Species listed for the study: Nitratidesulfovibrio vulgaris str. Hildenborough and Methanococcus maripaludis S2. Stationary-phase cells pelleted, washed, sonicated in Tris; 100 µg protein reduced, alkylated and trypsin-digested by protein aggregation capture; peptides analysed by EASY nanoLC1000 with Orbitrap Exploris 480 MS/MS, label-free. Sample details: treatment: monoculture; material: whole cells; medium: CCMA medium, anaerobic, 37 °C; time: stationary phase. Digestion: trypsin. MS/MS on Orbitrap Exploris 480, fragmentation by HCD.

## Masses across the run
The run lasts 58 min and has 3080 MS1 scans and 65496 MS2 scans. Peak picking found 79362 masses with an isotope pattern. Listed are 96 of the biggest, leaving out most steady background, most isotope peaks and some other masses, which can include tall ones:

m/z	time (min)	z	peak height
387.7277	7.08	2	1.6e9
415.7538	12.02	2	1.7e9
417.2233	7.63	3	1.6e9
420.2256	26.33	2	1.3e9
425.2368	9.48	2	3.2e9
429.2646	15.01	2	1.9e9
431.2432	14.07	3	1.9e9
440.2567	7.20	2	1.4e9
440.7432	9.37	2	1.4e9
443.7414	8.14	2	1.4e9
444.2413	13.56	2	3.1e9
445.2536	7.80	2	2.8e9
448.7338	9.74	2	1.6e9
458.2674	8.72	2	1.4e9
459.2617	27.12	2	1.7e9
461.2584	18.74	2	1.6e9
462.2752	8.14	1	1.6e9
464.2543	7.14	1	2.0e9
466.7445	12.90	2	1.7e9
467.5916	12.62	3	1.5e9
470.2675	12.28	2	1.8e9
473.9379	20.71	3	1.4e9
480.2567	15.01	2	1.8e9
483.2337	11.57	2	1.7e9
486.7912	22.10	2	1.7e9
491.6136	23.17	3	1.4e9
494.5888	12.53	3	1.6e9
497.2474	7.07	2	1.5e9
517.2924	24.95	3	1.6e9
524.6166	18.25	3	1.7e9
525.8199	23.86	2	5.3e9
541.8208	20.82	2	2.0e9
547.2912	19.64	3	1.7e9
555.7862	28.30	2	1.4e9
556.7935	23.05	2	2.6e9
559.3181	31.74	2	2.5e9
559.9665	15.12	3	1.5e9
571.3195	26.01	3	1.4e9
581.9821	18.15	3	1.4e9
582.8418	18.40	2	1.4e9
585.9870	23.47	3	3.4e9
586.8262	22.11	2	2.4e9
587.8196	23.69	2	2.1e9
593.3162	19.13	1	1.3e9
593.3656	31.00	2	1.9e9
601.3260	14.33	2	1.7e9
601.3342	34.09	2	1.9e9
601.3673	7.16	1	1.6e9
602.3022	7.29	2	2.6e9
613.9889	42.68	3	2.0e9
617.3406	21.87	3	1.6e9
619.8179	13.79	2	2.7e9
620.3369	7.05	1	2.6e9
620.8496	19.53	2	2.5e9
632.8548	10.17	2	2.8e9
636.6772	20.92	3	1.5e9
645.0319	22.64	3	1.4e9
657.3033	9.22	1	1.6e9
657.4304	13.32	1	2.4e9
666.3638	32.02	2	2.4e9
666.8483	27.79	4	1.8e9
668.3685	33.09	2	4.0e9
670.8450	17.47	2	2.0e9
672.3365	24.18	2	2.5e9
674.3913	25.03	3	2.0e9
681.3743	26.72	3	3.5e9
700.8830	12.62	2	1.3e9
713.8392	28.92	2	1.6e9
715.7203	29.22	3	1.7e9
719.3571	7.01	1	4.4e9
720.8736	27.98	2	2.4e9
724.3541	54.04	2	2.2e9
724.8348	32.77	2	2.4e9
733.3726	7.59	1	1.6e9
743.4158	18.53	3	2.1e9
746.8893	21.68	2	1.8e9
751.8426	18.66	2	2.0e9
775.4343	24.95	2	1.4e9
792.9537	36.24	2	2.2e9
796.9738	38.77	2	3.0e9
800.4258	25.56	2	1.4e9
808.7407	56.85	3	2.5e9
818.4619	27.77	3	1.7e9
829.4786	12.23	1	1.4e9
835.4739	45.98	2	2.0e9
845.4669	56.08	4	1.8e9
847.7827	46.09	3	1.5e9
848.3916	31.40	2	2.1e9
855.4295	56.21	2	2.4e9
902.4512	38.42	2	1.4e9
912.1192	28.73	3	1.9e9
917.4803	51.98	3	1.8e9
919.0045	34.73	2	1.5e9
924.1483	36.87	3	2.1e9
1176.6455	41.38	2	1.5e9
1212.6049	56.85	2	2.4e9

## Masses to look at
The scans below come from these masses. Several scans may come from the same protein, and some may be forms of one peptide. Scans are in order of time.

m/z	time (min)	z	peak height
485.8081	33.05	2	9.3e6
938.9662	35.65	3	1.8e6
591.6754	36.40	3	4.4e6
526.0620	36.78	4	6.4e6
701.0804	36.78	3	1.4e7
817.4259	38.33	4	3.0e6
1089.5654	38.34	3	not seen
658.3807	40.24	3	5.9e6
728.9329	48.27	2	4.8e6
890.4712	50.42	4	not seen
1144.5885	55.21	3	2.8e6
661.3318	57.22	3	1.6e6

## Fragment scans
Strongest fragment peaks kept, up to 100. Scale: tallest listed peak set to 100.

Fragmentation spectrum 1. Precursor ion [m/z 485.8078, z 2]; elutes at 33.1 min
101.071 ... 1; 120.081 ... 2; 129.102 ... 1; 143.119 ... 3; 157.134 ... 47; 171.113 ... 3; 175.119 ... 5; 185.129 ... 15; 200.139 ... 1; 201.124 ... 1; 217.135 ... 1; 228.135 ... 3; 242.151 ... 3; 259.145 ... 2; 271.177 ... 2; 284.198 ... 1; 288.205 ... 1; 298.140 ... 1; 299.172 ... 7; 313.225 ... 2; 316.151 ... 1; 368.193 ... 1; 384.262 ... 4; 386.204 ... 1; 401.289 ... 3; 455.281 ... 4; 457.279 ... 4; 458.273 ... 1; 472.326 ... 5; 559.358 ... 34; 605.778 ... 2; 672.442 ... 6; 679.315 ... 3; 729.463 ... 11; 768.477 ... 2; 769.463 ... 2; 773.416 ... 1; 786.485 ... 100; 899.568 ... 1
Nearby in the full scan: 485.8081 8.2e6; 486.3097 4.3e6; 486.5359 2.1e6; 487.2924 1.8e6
Annotated peaks: y1 175.119, y2 288.205, y3 401.289, y4 472.326, y5 559.358, y6 672.442, y7 729.463, y8 786.485, y9 899.568, b2 185.129, b3 242.151, b4 299.172, y2-NH3 271.177, y3-NH3 384.262, y8-H2O 768.477, y8-NH3 769.463, a2 157.134, int. LG-CO 143.119, int. LG 171.113, int. IS 201.124, int. LGG 228.135
Likeliest peptide: ALGGISALLR
Confidence: firm
Protein: Protein pelota homolog (pelA, Q6M133)

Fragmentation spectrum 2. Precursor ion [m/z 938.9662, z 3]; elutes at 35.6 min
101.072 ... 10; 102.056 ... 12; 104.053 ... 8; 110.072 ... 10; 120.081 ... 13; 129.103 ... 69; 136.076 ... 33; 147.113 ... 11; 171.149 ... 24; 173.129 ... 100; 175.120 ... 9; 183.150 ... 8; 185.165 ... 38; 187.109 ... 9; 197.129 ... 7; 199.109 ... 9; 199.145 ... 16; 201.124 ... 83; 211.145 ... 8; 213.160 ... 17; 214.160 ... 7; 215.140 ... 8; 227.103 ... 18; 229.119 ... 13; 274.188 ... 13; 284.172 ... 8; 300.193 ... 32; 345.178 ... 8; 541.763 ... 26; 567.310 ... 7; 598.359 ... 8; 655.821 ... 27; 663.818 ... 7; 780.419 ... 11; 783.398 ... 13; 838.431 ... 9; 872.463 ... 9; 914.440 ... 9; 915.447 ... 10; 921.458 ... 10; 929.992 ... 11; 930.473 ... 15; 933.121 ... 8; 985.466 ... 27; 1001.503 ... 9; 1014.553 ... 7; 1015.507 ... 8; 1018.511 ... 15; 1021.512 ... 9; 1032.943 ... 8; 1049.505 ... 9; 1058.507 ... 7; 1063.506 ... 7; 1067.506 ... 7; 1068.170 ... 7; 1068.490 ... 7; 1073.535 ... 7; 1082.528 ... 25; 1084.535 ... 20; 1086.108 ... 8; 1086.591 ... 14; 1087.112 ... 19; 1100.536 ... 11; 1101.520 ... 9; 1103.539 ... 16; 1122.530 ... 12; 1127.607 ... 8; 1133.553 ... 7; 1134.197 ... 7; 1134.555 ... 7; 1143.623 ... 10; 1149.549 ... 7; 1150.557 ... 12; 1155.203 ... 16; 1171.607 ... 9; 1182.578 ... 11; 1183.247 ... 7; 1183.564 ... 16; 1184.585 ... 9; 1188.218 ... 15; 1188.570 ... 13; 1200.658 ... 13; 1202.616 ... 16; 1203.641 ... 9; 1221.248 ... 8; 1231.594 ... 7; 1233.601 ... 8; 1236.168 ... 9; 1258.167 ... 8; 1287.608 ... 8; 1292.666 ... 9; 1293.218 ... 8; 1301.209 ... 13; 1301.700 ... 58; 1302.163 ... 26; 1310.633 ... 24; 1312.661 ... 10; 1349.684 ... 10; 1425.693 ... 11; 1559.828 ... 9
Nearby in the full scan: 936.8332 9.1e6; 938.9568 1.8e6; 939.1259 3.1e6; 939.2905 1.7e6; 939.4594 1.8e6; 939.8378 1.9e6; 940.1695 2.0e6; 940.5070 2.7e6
Annotated peaks: none
Likeliest peptide: unidentified

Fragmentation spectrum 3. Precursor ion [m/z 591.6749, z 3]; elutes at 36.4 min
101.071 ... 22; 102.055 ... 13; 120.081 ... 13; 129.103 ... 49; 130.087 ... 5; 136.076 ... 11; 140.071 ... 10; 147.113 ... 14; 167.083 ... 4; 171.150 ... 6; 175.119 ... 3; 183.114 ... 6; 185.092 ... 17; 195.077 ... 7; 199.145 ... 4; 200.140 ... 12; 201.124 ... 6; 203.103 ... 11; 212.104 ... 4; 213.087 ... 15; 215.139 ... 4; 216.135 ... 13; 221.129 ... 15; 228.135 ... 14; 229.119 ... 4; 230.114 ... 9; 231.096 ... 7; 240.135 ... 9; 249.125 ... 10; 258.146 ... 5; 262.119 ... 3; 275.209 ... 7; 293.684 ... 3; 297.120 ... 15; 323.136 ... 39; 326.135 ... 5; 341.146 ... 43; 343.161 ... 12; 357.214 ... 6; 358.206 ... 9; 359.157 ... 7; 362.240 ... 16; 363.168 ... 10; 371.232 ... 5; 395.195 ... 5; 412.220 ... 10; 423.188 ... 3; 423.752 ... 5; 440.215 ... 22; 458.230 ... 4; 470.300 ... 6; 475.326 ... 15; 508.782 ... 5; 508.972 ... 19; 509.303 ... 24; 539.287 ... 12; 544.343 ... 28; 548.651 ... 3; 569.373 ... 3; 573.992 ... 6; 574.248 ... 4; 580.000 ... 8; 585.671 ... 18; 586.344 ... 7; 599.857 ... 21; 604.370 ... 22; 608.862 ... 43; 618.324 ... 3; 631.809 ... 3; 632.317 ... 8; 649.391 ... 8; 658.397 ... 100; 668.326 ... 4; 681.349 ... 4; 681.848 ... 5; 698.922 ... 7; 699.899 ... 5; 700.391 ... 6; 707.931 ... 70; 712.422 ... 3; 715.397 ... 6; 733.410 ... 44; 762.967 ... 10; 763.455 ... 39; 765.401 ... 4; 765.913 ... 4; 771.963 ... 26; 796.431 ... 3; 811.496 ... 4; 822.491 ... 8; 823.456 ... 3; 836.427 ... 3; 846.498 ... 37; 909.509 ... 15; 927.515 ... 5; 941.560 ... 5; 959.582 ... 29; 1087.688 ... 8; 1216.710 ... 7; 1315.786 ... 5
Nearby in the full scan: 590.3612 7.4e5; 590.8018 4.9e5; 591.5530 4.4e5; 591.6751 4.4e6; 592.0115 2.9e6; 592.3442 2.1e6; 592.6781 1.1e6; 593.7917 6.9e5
Annotated peaks: y1 147.113, y2 275.209, y3 362.240, y4 475.326, y5 604.370, y6 733.410, y7 846.498, y7 2+ 423.752, y8 959.582, y9 1087.688, y9 2+ 544.343, y10 1216.710, y10 2+ 608.862, y11 1315.786, y11 2+ 658.397, y12 2+ 707.931, y13 2+ 771.963, y14 2+ 822.491, b2 231.096, b3 359.157, b4 458.230, b8 927.515, y1-H2O 129.103, y1-NH3 130.087, y5-H2O 2+ 293.684, y6-H2O 715.397, y6-H2O 2+ 358.206, y8-H2O 941.560, y10-H2O 2+ 599.857, y11-H2O 2+ 649.391, y12-H2O 2+ 698.922, y13-NH3 2+ 763.455, b2-H2O 213.087, b3-H2O 341.146, b4-H2O 440.215, b5-H2O 539.287, b6-H2O 668.326, b7-H2O 796.431, b8-H2O 909.509, a1 102.055, a2 203.103, prec-H2O 3+ 585.671, int. VV-CO 171.150, int. IS-H2O 183.114, int. VV 199.145, int. QV-CO 200.140, int. IS 201.124, int. TQ-H2O 212.104, int. SK 216.135, int. QV 228.135, int. VE 229.119, int. TQ 230.114, int. EK-H2O 240.135, int. EK 258.146, int. VEK 357.214, int. EKL 371.232, int. VEKL 470.300, imm(Q) 101.071
Likeliest peptide: ETQVVEKLLEEISKK
Confidence: firm
Protein: Protein pelota homolog (pelA, Q6M133)

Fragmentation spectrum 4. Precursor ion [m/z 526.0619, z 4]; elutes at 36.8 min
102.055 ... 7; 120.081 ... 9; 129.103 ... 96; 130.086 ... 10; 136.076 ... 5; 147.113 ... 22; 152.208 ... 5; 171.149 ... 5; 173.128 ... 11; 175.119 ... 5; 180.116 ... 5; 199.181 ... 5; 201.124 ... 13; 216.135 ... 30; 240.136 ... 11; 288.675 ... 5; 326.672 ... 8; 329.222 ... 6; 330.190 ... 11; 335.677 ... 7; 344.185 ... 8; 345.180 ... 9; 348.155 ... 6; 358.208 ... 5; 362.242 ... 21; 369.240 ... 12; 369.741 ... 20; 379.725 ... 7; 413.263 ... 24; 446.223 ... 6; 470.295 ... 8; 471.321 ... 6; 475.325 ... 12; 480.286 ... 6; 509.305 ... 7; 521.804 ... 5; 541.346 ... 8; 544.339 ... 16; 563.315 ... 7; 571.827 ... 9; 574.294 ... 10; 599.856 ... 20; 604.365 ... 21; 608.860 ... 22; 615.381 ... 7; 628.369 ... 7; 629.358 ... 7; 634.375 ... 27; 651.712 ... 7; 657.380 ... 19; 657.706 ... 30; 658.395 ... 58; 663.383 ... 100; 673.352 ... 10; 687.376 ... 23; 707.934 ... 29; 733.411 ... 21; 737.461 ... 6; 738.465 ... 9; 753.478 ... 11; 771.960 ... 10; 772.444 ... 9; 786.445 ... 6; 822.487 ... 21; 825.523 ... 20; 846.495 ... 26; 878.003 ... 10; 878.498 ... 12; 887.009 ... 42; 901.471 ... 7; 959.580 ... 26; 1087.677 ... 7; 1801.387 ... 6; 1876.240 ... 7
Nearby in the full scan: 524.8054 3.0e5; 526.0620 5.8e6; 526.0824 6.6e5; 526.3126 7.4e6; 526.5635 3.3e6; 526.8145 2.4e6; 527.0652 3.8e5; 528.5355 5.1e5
Against scan 3, the neutral mass is about 328.22 Da heavier. Shared peaks include that scan's y8, y9, y9 2+, y10 2+, y11 2+, y12 2+, y13 2+ and y14 2+. Shifted by that mass: that scan's b3 to 687.376 (b6 here), b4 to 786.445 (b7 here).
Annotated peaks: y1 147.113, y3 362.242, y4 475.325, y5 604.365, y6 733.411, y7 846.495, y8 959.580, y8 2+ 480.286, y9 1087.677, y9 2+ 544.339, y10 2+ 608.860, y11 2+ 658.395, y12 2+ 707.934, y13 2+ 771.960, y14 2+ 822.487, y15 2+ 887.009, y16 3+ 634.375, y17 3+ 663.383, b2 201.124, b3 329.222, b6 687.376, b6 2+ 344.185, b7 786.445, b10 2+ 571.827, b11 2+ 628.369, y1-H2O 129.103, y1-NH3 130.086, y6-H2O 2+ 358.208, y10-H2O 2+ 599.856, y15-H2O 2+ 878.003, y15-NH3 2+ 878.498, b6-NH3 2+ 335.677, b10-NH3 2+ 563.315, a2 173.128, prec-NH3 4+ 521.804, int. SK 216.135, int. SKE 345.180, int. SKET 446.223, imm(E) 102.055
Likeliest peptide: ISKETQVVEKLLEEISKK
Confidence: firm
Protein: Protein pelota homolog (pelA, Q6M133)

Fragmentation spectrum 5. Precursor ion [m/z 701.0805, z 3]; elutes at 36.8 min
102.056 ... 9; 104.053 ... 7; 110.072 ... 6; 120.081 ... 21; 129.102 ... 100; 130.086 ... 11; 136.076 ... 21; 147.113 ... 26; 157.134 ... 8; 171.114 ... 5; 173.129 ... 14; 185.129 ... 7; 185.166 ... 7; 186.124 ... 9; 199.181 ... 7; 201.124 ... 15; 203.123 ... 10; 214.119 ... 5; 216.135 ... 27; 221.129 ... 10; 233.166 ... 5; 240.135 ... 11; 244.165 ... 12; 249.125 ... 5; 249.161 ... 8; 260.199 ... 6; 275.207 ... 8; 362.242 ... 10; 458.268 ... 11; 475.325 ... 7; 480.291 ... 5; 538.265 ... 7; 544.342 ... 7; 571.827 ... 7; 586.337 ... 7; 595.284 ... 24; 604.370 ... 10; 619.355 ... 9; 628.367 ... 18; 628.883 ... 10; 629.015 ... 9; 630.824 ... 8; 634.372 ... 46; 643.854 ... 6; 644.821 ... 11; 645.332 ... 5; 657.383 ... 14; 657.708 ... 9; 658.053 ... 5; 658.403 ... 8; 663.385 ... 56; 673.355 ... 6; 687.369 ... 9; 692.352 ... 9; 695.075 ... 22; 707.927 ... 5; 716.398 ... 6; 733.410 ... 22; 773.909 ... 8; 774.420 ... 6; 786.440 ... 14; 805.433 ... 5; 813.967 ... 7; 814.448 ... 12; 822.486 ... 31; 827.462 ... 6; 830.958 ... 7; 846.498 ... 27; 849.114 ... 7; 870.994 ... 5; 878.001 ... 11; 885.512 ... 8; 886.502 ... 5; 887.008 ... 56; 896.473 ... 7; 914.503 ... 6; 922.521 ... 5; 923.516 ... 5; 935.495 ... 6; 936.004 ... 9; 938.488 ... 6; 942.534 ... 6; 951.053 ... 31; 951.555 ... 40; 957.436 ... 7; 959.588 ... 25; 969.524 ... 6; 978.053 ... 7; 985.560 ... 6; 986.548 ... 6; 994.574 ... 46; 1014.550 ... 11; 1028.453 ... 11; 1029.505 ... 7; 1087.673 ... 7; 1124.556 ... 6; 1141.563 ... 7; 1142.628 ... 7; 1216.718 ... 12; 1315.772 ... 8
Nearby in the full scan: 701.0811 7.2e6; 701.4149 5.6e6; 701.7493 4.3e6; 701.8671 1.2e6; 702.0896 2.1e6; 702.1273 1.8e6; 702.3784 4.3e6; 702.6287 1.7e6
The same neutral mass as scan 4, at another charge and at about the same time. The peaks in common include scan 4's y9, y9 2+, y11 2+, y12 2+, y14 2+, y15 2+, y16 3+ and y17 3+.
Annotated peaks: y1 147.113, y2 275.207, y3 362.242, y4 475.325, y5 604.370, y6 733.410, y7 846.498, y8 959.588, y8 2+ 480.291, y9 1087.673, y9 2+ 544.342, y10 1216.718, y11 1315.772, y11 2+ 658.403, y12 2+ 707.927, y14 2+ 822.486, y15 2+ 887.008, y16 2+ 951.053, y16 3+ 634.372, y17 2+ 994.574, y17 3+ 663.385, b2 201.124, b4 458.268, b6 687.369, b7 786.440, b8 885.512, b9 1014.550, b10 1142.628, b10 2+ 571.827, b11 2+ 628.367, b14 2+ 813.967, b17 2+ 978.053, y1-H2O 129.102, y1-NH3 130.086, y15-H2O 2+ 878.001, y17-H2O 2+ 985.560, b11-H2O 2+ 619.355, b14-NH3 2+ 805.433, a2 173.129, prec-H2O 3+ 695.075, int. SK 216.135, imm(E) 102.056, y16 2+ 13C 951.555
Likeliest peptide: ISKETQVVEKLLEEISKK
Confidence: firm
Protein: Protein pelota homolog (pelA, Q6M133)

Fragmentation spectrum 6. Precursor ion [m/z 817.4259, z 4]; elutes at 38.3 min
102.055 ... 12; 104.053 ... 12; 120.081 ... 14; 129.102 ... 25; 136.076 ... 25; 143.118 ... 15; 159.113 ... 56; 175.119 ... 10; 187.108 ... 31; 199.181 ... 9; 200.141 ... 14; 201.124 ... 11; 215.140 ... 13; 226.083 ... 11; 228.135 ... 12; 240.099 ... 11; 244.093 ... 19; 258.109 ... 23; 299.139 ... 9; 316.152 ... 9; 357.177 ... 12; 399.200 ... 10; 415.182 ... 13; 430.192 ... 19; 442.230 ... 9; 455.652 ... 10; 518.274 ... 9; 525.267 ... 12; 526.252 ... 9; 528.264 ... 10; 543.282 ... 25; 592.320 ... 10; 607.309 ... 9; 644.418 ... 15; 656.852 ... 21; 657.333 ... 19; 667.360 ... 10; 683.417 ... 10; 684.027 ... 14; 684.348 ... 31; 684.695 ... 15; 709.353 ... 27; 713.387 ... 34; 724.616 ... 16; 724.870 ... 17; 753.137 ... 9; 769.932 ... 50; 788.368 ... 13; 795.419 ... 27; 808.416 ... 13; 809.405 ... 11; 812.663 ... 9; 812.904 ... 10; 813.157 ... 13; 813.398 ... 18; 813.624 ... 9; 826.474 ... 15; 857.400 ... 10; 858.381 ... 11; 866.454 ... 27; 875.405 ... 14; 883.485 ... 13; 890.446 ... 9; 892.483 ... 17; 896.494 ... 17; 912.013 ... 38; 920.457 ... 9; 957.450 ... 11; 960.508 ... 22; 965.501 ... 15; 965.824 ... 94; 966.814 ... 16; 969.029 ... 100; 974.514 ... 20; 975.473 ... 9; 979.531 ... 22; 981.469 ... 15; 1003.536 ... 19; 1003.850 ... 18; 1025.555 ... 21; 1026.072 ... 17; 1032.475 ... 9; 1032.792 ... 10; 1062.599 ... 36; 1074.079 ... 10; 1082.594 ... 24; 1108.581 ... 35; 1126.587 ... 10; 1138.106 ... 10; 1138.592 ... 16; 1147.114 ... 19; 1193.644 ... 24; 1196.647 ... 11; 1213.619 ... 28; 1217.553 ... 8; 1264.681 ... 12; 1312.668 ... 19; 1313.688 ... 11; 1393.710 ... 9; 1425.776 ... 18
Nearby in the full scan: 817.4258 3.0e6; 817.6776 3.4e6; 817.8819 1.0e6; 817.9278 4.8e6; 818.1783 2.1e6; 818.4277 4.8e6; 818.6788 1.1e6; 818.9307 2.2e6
Annotated peaks: y6 644.418, y8 896.494, y9 1025.555, y10 1126.587, y11 1213.619, y11 2+ 607.309, y12 1312.668, y12 2+ 656.852, y13 1425.776, y13 2+ 713.387, y14 2+ 769.932, y15 2+ 826.474, y16 2+ 883.485, y17 2+ 912.013, y18 2+ 969.029, y20 2+ 1082.594, y21 2+ 1147.114, y22 2+ 1196.647, b2 187.108, b3 316.152, b4 430.192, b5 543.282, b7 788.368, b8 875.405, b11 1217.553, y1-H2O 129.102, y10-H2O 1108.581, y18-NH3 2+ 960.508, y20-NH3 2+ 1074.079, y21-H2O 2+ 1138.106, y21-NH3 2+ 1138.592, b5-H2O 525.267, b5-NH3 526.252, b8-NH3 858.381, b9-NH3 957.450, a2 159.113, prec-NH3 4+ 813.157, int. NL-CO 200.141, int. EN-H2O 226.083, int. NL 228.135, int. EN 244.093, int. ENL 357.177, int. NING 399.200, imm(E) 102.055, imm(M) 104.053
Likeliest peptide: SVENLMNSVENINGNIIIVSTEHDAGKQLK
Confidence: firm
Protein: Protein pelota homolog (pelA, Q6M133)
Another precursor seems to contribute: AGLEAMGLELFAKER [z=2] - y1 175.119, b5 442.230, y9 1062.599, y10 1193.644, y11 1264.681, y12 1393.710

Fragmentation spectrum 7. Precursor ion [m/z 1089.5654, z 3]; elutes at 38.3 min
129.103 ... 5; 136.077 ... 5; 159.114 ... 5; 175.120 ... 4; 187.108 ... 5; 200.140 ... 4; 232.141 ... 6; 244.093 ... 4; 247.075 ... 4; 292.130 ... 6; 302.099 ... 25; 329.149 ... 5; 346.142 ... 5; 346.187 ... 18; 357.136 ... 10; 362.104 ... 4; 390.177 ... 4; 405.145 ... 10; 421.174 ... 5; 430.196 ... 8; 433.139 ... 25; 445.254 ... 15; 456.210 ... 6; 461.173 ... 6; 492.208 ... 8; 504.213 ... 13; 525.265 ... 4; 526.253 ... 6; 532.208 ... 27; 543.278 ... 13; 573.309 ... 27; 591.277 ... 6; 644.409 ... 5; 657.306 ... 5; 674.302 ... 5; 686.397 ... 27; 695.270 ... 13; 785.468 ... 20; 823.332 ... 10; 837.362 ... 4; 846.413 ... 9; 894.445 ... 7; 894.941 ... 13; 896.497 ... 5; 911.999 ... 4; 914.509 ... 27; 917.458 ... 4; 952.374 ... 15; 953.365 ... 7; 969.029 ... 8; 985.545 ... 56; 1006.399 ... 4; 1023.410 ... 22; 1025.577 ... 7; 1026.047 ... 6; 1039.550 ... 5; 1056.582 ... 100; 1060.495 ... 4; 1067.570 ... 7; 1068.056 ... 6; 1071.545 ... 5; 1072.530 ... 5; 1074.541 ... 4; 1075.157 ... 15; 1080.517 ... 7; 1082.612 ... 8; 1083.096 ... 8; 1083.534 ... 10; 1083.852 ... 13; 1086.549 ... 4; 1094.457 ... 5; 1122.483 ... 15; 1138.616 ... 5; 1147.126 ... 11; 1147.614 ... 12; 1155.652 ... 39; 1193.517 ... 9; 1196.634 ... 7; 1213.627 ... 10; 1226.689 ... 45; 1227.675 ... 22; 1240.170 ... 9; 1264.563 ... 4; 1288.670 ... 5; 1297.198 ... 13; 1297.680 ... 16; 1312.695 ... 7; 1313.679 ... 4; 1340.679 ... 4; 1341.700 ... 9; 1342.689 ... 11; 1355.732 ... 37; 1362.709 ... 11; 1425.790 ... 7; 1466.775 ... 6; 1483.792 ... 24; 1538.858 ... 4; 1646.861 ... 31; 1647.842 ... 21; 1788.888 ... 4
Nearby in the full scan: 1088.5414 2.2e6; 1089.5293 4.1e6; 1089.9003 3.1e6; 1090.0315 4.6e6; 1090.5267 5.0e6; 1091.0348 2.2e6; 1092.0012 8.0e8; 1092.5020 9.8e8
Same neutral mass as scan 6, in a different charge state and at about the same time. The peaks in common include that scan's y8, y11, y12, y13, y17 2+, y18 2+, y21 2+ and y22 2+.
Annotated peaks: y6 644.409, y8 896.497, y11 1213.627, y12 1312.695, y13 1425.790, y14 1538.858, y17 2+ 911.999, y18 2+ 969.029, y19 2+ 1025.577, y21 2+ 1147.126, y22 2+ 1196.634, y23 2+ 1240.170, y24 2+ 1297.198, y25 2+ 1362.709, b2 187.108, b4 430.196, b5 543.278, y1-H2O 129.103, y21-NH3 2+ 1138.616, y24-NH3 2+ 1288.670, b5-H2O 525.265, b5-NH3 526.253, a2 159.114
Likeliest peptide: SVENLMNSVENINGNIIIVSTEHDAGKQLK
Confidence: good
Protein: Protein pelota homolog (pelA, Q6M133)
Another precursor seems to contribute: ADDMVYQEAVAAEVIQVNGR [z=2] - y1 175.120, y2 232.141, b3 302.099, y3 346.187, b4 433.139, y4 445.254, b5 532.208, y5 573.309, y6 686.397, b6 695.270, y7 785.468, b7 823.332, y8 914.509, b8 952.374, y9 985.545, b9 1023.410, y10 1056.582, b10 1122.483, y11 1155.652, b11 1193.517, y12 1226.689, b12 1264.563, y13 1355.732, y14 1483.792, y15 1646.861

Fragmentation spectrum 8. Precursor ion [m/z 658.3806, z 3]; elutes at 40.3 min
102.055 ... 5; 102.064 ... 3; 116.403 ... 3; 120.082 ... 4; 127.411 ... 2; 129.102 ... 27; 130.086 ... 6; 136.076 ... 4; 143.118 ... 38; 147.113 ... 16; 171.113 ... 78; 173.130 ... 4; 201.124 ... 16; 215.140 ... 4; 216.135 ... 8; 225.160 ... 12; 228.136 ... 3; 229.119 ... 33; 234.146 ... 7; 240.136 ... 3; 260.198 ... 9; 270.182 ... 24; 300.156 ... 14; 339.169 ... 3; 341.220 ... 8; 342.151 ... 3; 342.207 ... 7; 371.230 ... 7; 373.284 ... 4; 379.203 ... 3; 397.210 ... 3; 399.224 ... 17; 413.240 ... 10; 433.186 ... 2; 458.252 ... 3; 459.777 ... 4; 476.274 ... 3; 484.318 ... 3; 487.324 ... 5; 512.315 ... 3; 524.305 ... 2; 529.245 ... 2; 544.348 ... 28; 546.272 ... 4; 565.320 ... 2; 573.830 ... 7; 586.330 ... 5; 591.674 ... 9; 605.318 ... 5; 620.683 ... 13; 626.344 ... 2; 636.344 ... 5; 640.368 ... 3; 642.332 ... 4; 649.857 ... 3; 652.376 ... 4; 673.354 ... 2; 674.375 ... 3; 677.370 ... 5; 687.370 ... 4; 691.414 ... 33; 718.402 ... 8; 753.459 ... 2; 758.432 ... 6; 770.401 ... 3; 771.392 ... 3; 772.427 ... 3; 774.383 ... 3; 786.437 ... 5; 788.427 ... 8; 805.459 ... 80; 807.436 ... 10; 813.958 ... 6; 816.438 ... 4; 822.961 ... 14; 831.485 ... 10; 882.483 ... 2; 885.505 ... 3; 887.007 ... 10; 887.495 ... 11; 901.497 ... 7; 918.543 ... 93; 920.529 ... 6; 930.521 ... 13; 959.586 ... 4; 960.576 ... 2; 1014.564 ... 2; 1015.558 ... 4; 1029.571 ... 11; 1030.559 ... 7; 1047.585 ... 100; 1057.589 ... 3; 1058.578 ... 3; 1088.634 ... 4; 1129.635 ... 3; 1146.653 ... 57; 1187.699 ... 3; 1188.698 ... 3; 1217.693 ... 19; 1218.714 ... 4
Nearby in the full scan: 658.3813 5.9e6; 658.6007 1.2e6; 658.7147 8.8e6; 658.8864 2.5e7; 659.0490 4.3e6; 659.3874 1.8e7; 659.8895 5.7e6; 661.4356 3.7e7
Against scan 4, the neutral mass is about 128.10 Da lighter. Shared peaks include scan 4's b2, b6, b7 and y1. Shifted by that mass: that scan's y3 to 234.146 (y2 here), y5 to 476.274 (y4 here), y6 to 605.318 (y5 here), y7 to 718.402 (y6 here), y8 to 831.485 (y7 here).
Annotated peaks: y1 147.113, y2 234.146, y4 476.274, y5 605.318, y6 718.402, y7 831.485, y8 959.586, y9 1088.634, y10 1187.699, y13 2+ 758.432, y14 2+ 822.961, y15 2+ 887.007, y15 3+ 591.674, y16 2+ 930.521, y16 3+ 620.683, b2 201.124, b6 687.370, b7 786.437, b8 885.505, b9 1014.564, b14 2+ 813.958, y1-H2O 129.102, y1-NH3 130.086, y2-H2O 216.135, a2 173.130, prec-H2O 3+ 652.376, imm(E) 102.055, y10 13C 1188.698
Likeliest peptide: ISKETQVVEKLLEEISK
Confidence: good
Protein: Protein pelota homolog (pelA, Q6M133)
Another precursor seems to contribute: VAVELNFGNLLK [z=2] - b2 171.113, y2 260.198, b3 270.182, y3 373.284, b4 399.224, y4 487.324, y5 544.348, y6 691.414, y7 805.459, y8 918.543, y9 1047.585, y10 1146.653, y11 1217.693

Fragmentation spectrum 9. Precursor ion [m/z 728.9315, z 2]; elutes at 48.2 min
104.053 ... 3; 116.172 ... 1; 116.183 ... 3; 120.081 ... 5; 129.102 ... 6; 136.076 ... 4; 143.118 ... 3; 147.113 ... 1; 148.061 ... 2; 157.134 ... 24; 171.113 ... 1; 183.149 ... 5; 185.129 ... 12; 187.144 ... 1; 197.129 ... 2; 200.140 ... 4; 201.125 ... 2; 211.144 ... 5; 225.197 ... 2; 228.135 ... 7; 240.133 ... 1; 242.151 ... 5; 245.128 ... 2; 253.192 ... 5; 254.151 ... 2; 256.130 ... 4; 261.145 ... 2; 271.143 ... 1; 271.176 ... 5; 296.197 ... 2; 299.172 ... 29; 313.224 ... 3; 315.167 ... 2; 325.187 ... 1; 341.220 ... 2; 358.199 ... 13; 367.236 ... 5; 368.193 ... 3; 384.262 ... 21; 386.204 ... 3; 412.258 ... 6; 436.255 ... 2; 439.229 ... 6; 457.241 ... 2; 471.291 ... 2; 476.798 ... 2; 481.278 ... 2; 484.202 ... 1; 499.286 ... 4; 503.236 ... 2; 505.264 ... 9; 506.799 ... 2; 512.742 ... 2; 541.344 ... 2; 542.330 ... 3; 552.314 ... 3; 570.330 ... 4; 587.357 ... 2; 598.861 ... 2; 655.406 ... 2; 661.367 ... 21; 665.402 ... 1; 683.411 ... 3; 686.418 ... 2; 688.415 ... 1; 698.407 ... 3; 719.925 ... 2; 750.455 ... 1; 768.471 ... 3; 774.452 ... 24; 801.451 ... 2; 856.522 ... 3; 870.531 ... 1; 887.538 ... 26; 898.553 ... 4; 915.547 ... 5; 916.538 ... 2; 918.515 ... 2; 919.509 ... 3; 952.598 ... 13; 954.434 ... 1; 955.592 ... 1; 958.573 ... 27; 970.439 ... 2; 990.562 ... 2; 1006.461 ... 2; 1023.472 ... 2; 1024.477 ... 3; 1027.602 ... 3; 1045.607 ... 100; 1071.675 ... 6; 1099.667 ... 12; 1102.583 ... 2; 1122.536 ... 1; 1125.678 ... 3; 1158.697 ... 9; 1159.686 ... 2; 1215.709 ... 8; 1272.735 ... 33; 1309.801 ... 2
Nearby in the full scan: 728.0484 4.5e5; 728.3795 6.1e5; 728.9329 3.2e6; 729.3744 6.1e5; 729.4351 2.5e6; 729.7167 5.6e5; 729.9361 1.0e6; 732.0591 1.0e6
Relative to scan 1, the neutral mass is about 486.25 Da heavier. Shared peaks include scan 1's b2, b3 and b4. Moved by the same mass: that scan's y1 to 661.367 (y5 here), y2 to 774.452 (y6 here), y3 to 887.538 (y7 here), y4 to 958.573 (y8 here), y5 to 1045.607 (y9 here).
Annotated peaks: y1 148.061, y2 261.145, y3 358.199, y4 505.264, y5 661.367, y6 774.452, y7 887.538, y8 958.573, y9 1045.607, y10 1158.697, y11 1215.709, y12 1272.735, b2 185.129, b3 242.151, b4 299.172, b5 412.258, b6 499.286, b7 570.330, b8 683.411, b10 952.598, b10 2+ 476.798, b11 1099.667, b12 2+ 598.861, b13 1309.801, b13 2+ 655.406, y9-H2O 1027.602, b6-H2O 481.278, b7-H2O 552.314, b8-H2O 665.402, a2 157.134, a4 271.176, a5 384.262, a6 471.291, a7 542.330, a11 1071.675, prec-H2O 2+ 719.925, int. LG-CO 143.118, int. LG 171.113, int. PI-CO 183.149, int. IS 201.125, int. PI 211.144, int. LGG 228.135, int. FP 245.128, int. GGIS 315.167, int. LGGI 341.220, imm(F) 120.081
Likeliest peptide: ALGGISALLRFPIE
Confidence: firm
Protein: Protein pelota homolog (pelA, Q6M133)

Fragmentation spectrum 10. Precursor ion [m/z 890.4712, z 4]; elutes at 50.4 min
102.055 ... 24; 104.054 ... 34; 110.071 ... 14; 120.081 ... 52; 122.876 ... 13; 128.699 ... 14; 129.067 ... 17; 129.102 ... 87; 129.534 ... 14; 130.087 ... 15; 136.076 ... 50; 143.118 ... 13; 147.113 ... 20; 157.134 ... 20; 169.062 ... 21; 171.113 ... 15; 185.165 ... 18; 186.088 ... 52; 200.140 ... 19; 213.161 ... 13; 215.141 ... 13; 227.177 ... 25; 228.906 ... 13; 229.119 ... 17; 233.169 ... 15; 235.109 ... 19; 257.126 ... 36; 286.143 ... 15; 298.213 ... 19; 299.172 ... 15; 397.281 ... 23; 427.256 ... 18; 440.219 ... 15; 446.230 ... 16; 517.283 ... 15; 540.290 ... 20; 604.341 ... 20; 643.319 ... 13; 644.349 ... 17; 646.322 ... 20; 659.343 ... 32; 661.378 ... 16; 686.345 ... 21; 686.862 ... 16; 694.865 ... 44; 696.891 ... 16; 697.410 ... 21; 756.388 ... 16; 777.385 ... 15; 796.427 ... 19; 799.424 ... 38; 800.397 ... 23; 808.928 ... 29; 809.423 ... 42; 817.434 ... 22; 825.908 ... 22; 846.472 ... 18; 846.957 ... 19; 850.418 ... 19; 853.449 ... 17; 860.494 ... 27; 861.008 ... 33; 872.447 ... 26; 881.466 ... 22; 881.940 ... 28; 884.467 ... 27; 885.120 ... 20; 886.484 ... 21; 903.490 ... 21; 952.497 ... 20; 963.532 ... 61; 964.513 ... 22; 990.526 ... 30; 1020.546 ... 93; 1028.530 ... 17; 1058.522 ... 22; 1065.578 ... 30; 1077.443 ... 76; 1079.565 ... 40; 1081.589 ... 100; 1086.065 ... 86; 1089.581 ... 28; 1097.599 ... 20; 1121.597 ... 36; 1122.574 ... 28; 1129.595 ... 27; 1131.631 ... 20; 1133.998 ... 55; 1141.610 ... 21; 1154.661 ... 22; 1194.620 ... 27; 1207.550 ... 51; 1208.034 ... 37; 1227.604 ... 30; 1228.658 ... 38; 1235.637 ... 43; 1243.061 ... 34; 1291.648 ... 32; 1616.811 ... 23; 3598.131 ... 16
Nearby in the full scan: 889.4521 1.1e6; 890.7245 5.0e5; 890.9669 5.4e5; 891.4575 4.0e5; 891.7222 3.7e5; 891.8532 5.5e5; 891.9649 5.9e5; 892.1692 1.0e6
Annotated peaks: y7 952.497, y8 1065.578, y11 2+ 696.891, y14 2+ 846.472, y16 2+ 963.532, y17 2+ 1020.546, y18 2+ 1086.065, y19 2+ 1121.597, y21 2+ 1235.637, b6 604.341, b7 661.378, b9 903.490, b10 990.526, b11 1089.581, b13 2+ 659.343, b14 2+ 694.865, y15-NH3 2+ 881.466, b7-NH3 644.349, b9-NH3 886.484, b14-NH3 2+ 686.345, b17-H2O 2+ 881.940, imm(E) 102.055, imm(M) 104.054, imm(F) 120.081, imm(Y) 136.076
Likeliest peptide: KGLAAYGIESVNNAMNFSAIDTLLLTDEYLRR
Confidence: tentative
Other candidates: KGLAAYGLESVNNAMNFSAIDTLLLTDEYLRR (tentative)
Mass alone cannot separate the I and L versions.
Protein: Protein pelota homolog (pelA, Q6M133)

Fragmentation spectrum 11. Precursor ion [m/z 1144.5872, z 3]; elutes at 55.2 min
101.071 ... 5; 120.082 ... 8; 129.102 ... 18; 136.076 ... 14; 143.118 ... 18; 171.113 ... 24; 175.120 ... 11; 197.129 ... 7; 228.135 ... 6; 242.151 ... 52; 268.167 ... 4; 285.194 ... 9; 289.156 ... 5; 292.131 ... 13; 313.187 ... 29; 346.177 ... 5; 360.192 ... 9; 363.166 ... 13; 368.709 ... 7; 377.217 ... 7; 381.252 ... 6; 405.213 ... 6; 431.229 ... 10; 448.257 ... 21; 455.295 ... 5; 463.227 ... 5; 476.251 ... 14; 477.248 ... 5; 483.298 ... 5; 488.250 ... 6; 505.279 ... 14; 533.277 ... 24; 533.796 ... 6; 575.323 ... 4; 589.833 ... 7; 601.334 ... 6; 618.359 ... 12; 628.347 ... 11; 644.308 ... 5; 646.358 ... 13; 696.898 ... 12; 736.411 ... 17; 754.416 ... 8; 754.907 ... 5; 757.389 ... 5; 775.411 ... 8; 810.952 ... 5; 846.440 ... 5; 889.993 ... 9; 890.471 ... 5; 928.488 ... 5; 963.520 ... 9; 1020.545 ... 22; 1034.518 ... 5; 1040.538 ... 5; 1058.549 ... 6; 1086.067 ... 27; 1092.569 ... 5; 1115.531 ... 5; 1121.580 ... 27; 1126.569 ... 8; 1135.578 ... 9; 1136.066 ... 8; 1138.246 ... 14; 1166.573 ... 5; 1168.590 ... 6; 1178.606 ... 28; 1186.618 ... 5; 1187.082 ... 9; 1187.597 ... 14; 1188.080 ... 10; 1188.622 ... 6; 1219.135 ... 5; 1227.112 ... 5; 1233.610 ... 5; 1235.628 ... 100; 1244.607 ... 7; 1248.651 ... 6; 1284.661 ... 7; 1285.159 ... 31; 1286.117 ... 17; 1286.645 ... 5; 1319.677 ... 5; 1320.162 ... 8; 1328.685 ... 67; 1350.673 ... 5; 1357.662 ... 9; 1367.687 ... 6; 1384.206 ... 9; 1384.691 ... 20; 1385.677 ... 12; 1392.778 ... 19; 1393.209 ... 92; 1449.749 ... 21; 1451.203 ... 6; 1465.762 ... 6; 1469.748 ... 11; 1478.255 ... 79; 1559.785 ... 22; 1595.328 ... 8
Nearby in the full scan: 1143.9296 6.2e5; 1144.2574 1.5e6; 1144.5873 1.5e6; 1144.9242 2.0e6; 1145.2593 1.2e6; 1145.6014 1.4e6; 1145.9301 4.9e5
Annotated peaks: y1 175.120, y5 736.411, y5 2+ 368.709, y9 2+ 589.833, y11 1392.778, y11 2+ 696.898, y12 2+ 754.416, y13 2+ 810.952, y15 2+ 889.993, y16 2+ 963.520, y17 2+ 1020.545, y18 2+ 1086.067, y19 2+ 1121.580, y20 2+ 1178.606, y21 2+ 1235.628, y22 2+ 1285.159, y23 2+ 1328.685, y24 2+ 1393.209, y25 2+ 1449.749, y26 2+ 1478.255, y27 2+ 1559.785, y28 2+ 1595.328, b2 171.113, b3 242.151, b4 313.187, b5 476.251, b6 533.277, b7 646.358, b8 775.411, y5-NH3 2+ 360.192, y21-NH3 2+ 1227.112, y23-H2O 2+ 1319.677, y23-NH3 2+ 1320.162, y24-H2O 2+ 1384.206, y24-NH3 2+ 1384.691, y26-NH3 2+ 1469.748, b7-H2O 628.347, b8-H2O 757.389, a2 143.118, a4 285.194, a5 448.257, a6 505.279, a7 618.359, prec-H2O 3+ 1138.246, int. AYG 292.131, int. AAYG 363.166, int. AYGI 405.213, imm(F) 120.082, imm(Y) 136.076
Likeliest peptide: GLAAYGIESVNNAMNFSAIDTLLLTDEYLRR selected as M+1
Confidence: tentative
Other candidates: GLAAYGLESVNNAMNFSAIDTLLLTDEYLRR selected as M+1 (tentative)
Mass alone cannot separate the I and L versions.
Protein: Protein pelota homolog (pelA, Q6M133)

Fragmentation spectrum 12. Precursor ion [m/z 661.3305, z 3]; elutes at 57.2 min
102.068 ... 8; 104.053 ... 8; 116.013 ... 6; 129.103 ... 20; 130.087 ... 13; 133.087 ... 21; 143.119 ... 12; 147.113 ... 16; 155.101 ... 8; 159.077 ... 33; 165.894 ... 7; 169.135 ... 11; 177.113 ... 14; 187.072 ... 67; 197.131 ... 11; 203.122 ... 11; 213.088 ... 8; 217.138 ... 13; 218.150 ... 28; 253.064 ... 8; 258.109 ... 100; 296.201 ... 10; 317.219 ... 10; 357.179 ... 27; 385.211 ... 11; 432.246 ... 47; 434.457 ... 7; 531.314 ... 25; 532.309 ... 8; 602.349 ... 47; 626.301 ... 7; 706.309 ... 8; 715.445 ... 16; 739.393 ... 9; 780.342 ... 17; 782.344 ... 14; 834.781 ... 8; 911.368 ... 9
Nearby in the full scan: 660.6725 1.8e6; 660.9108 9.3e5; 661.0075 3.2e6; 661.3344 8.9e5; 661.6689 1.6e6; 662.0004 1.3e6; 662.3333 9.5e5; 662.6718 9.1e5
Annotated peaks: none
Likeliest peptide: unassigned

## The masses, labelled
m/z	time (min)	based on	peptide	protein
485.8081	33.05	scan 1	ALGGISALLR	pelA
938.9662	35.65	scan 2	unknown	-
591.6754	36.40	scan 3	ETQVVEKLLEEISKK	pelA
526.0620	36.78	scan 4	ISKETQVVEKLLEEISKK	pelA
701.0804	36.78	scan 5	ISKETQVVEKLLEEISKK	pelA
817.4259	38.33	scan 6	SVENLMNSVENINGNIIIVSTEHDAGKQLK	pelA
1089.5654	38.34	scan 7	SVENLMNSVENINGNIIIVSTEHDAGKQLK	pelA
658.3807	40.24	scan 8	ISKETQVVEKLLEEISK	pelA
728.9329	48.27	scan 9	ALGGISALLRFPIE	pelA
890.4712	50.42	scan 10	KGLAAYGIESVNNAMNFSAIDTLLLTDEYLRR (I or L uncertain)	pelA
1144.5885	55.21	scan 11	GLAAYGIESVNNAMNFSAIDTLLLTDEYLRR selected as M+1 (I or L uncertain)	pelA
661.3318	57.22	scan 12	unknown	-

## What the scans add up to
- Scans 1, 3, 4, 5, 6, 7, 8, 9, 10 and 11: 8 peptides of Protein pelota homolog (pelA, Q6M133). These scans cover residues 253-301 and 305-348 of its 348 residues.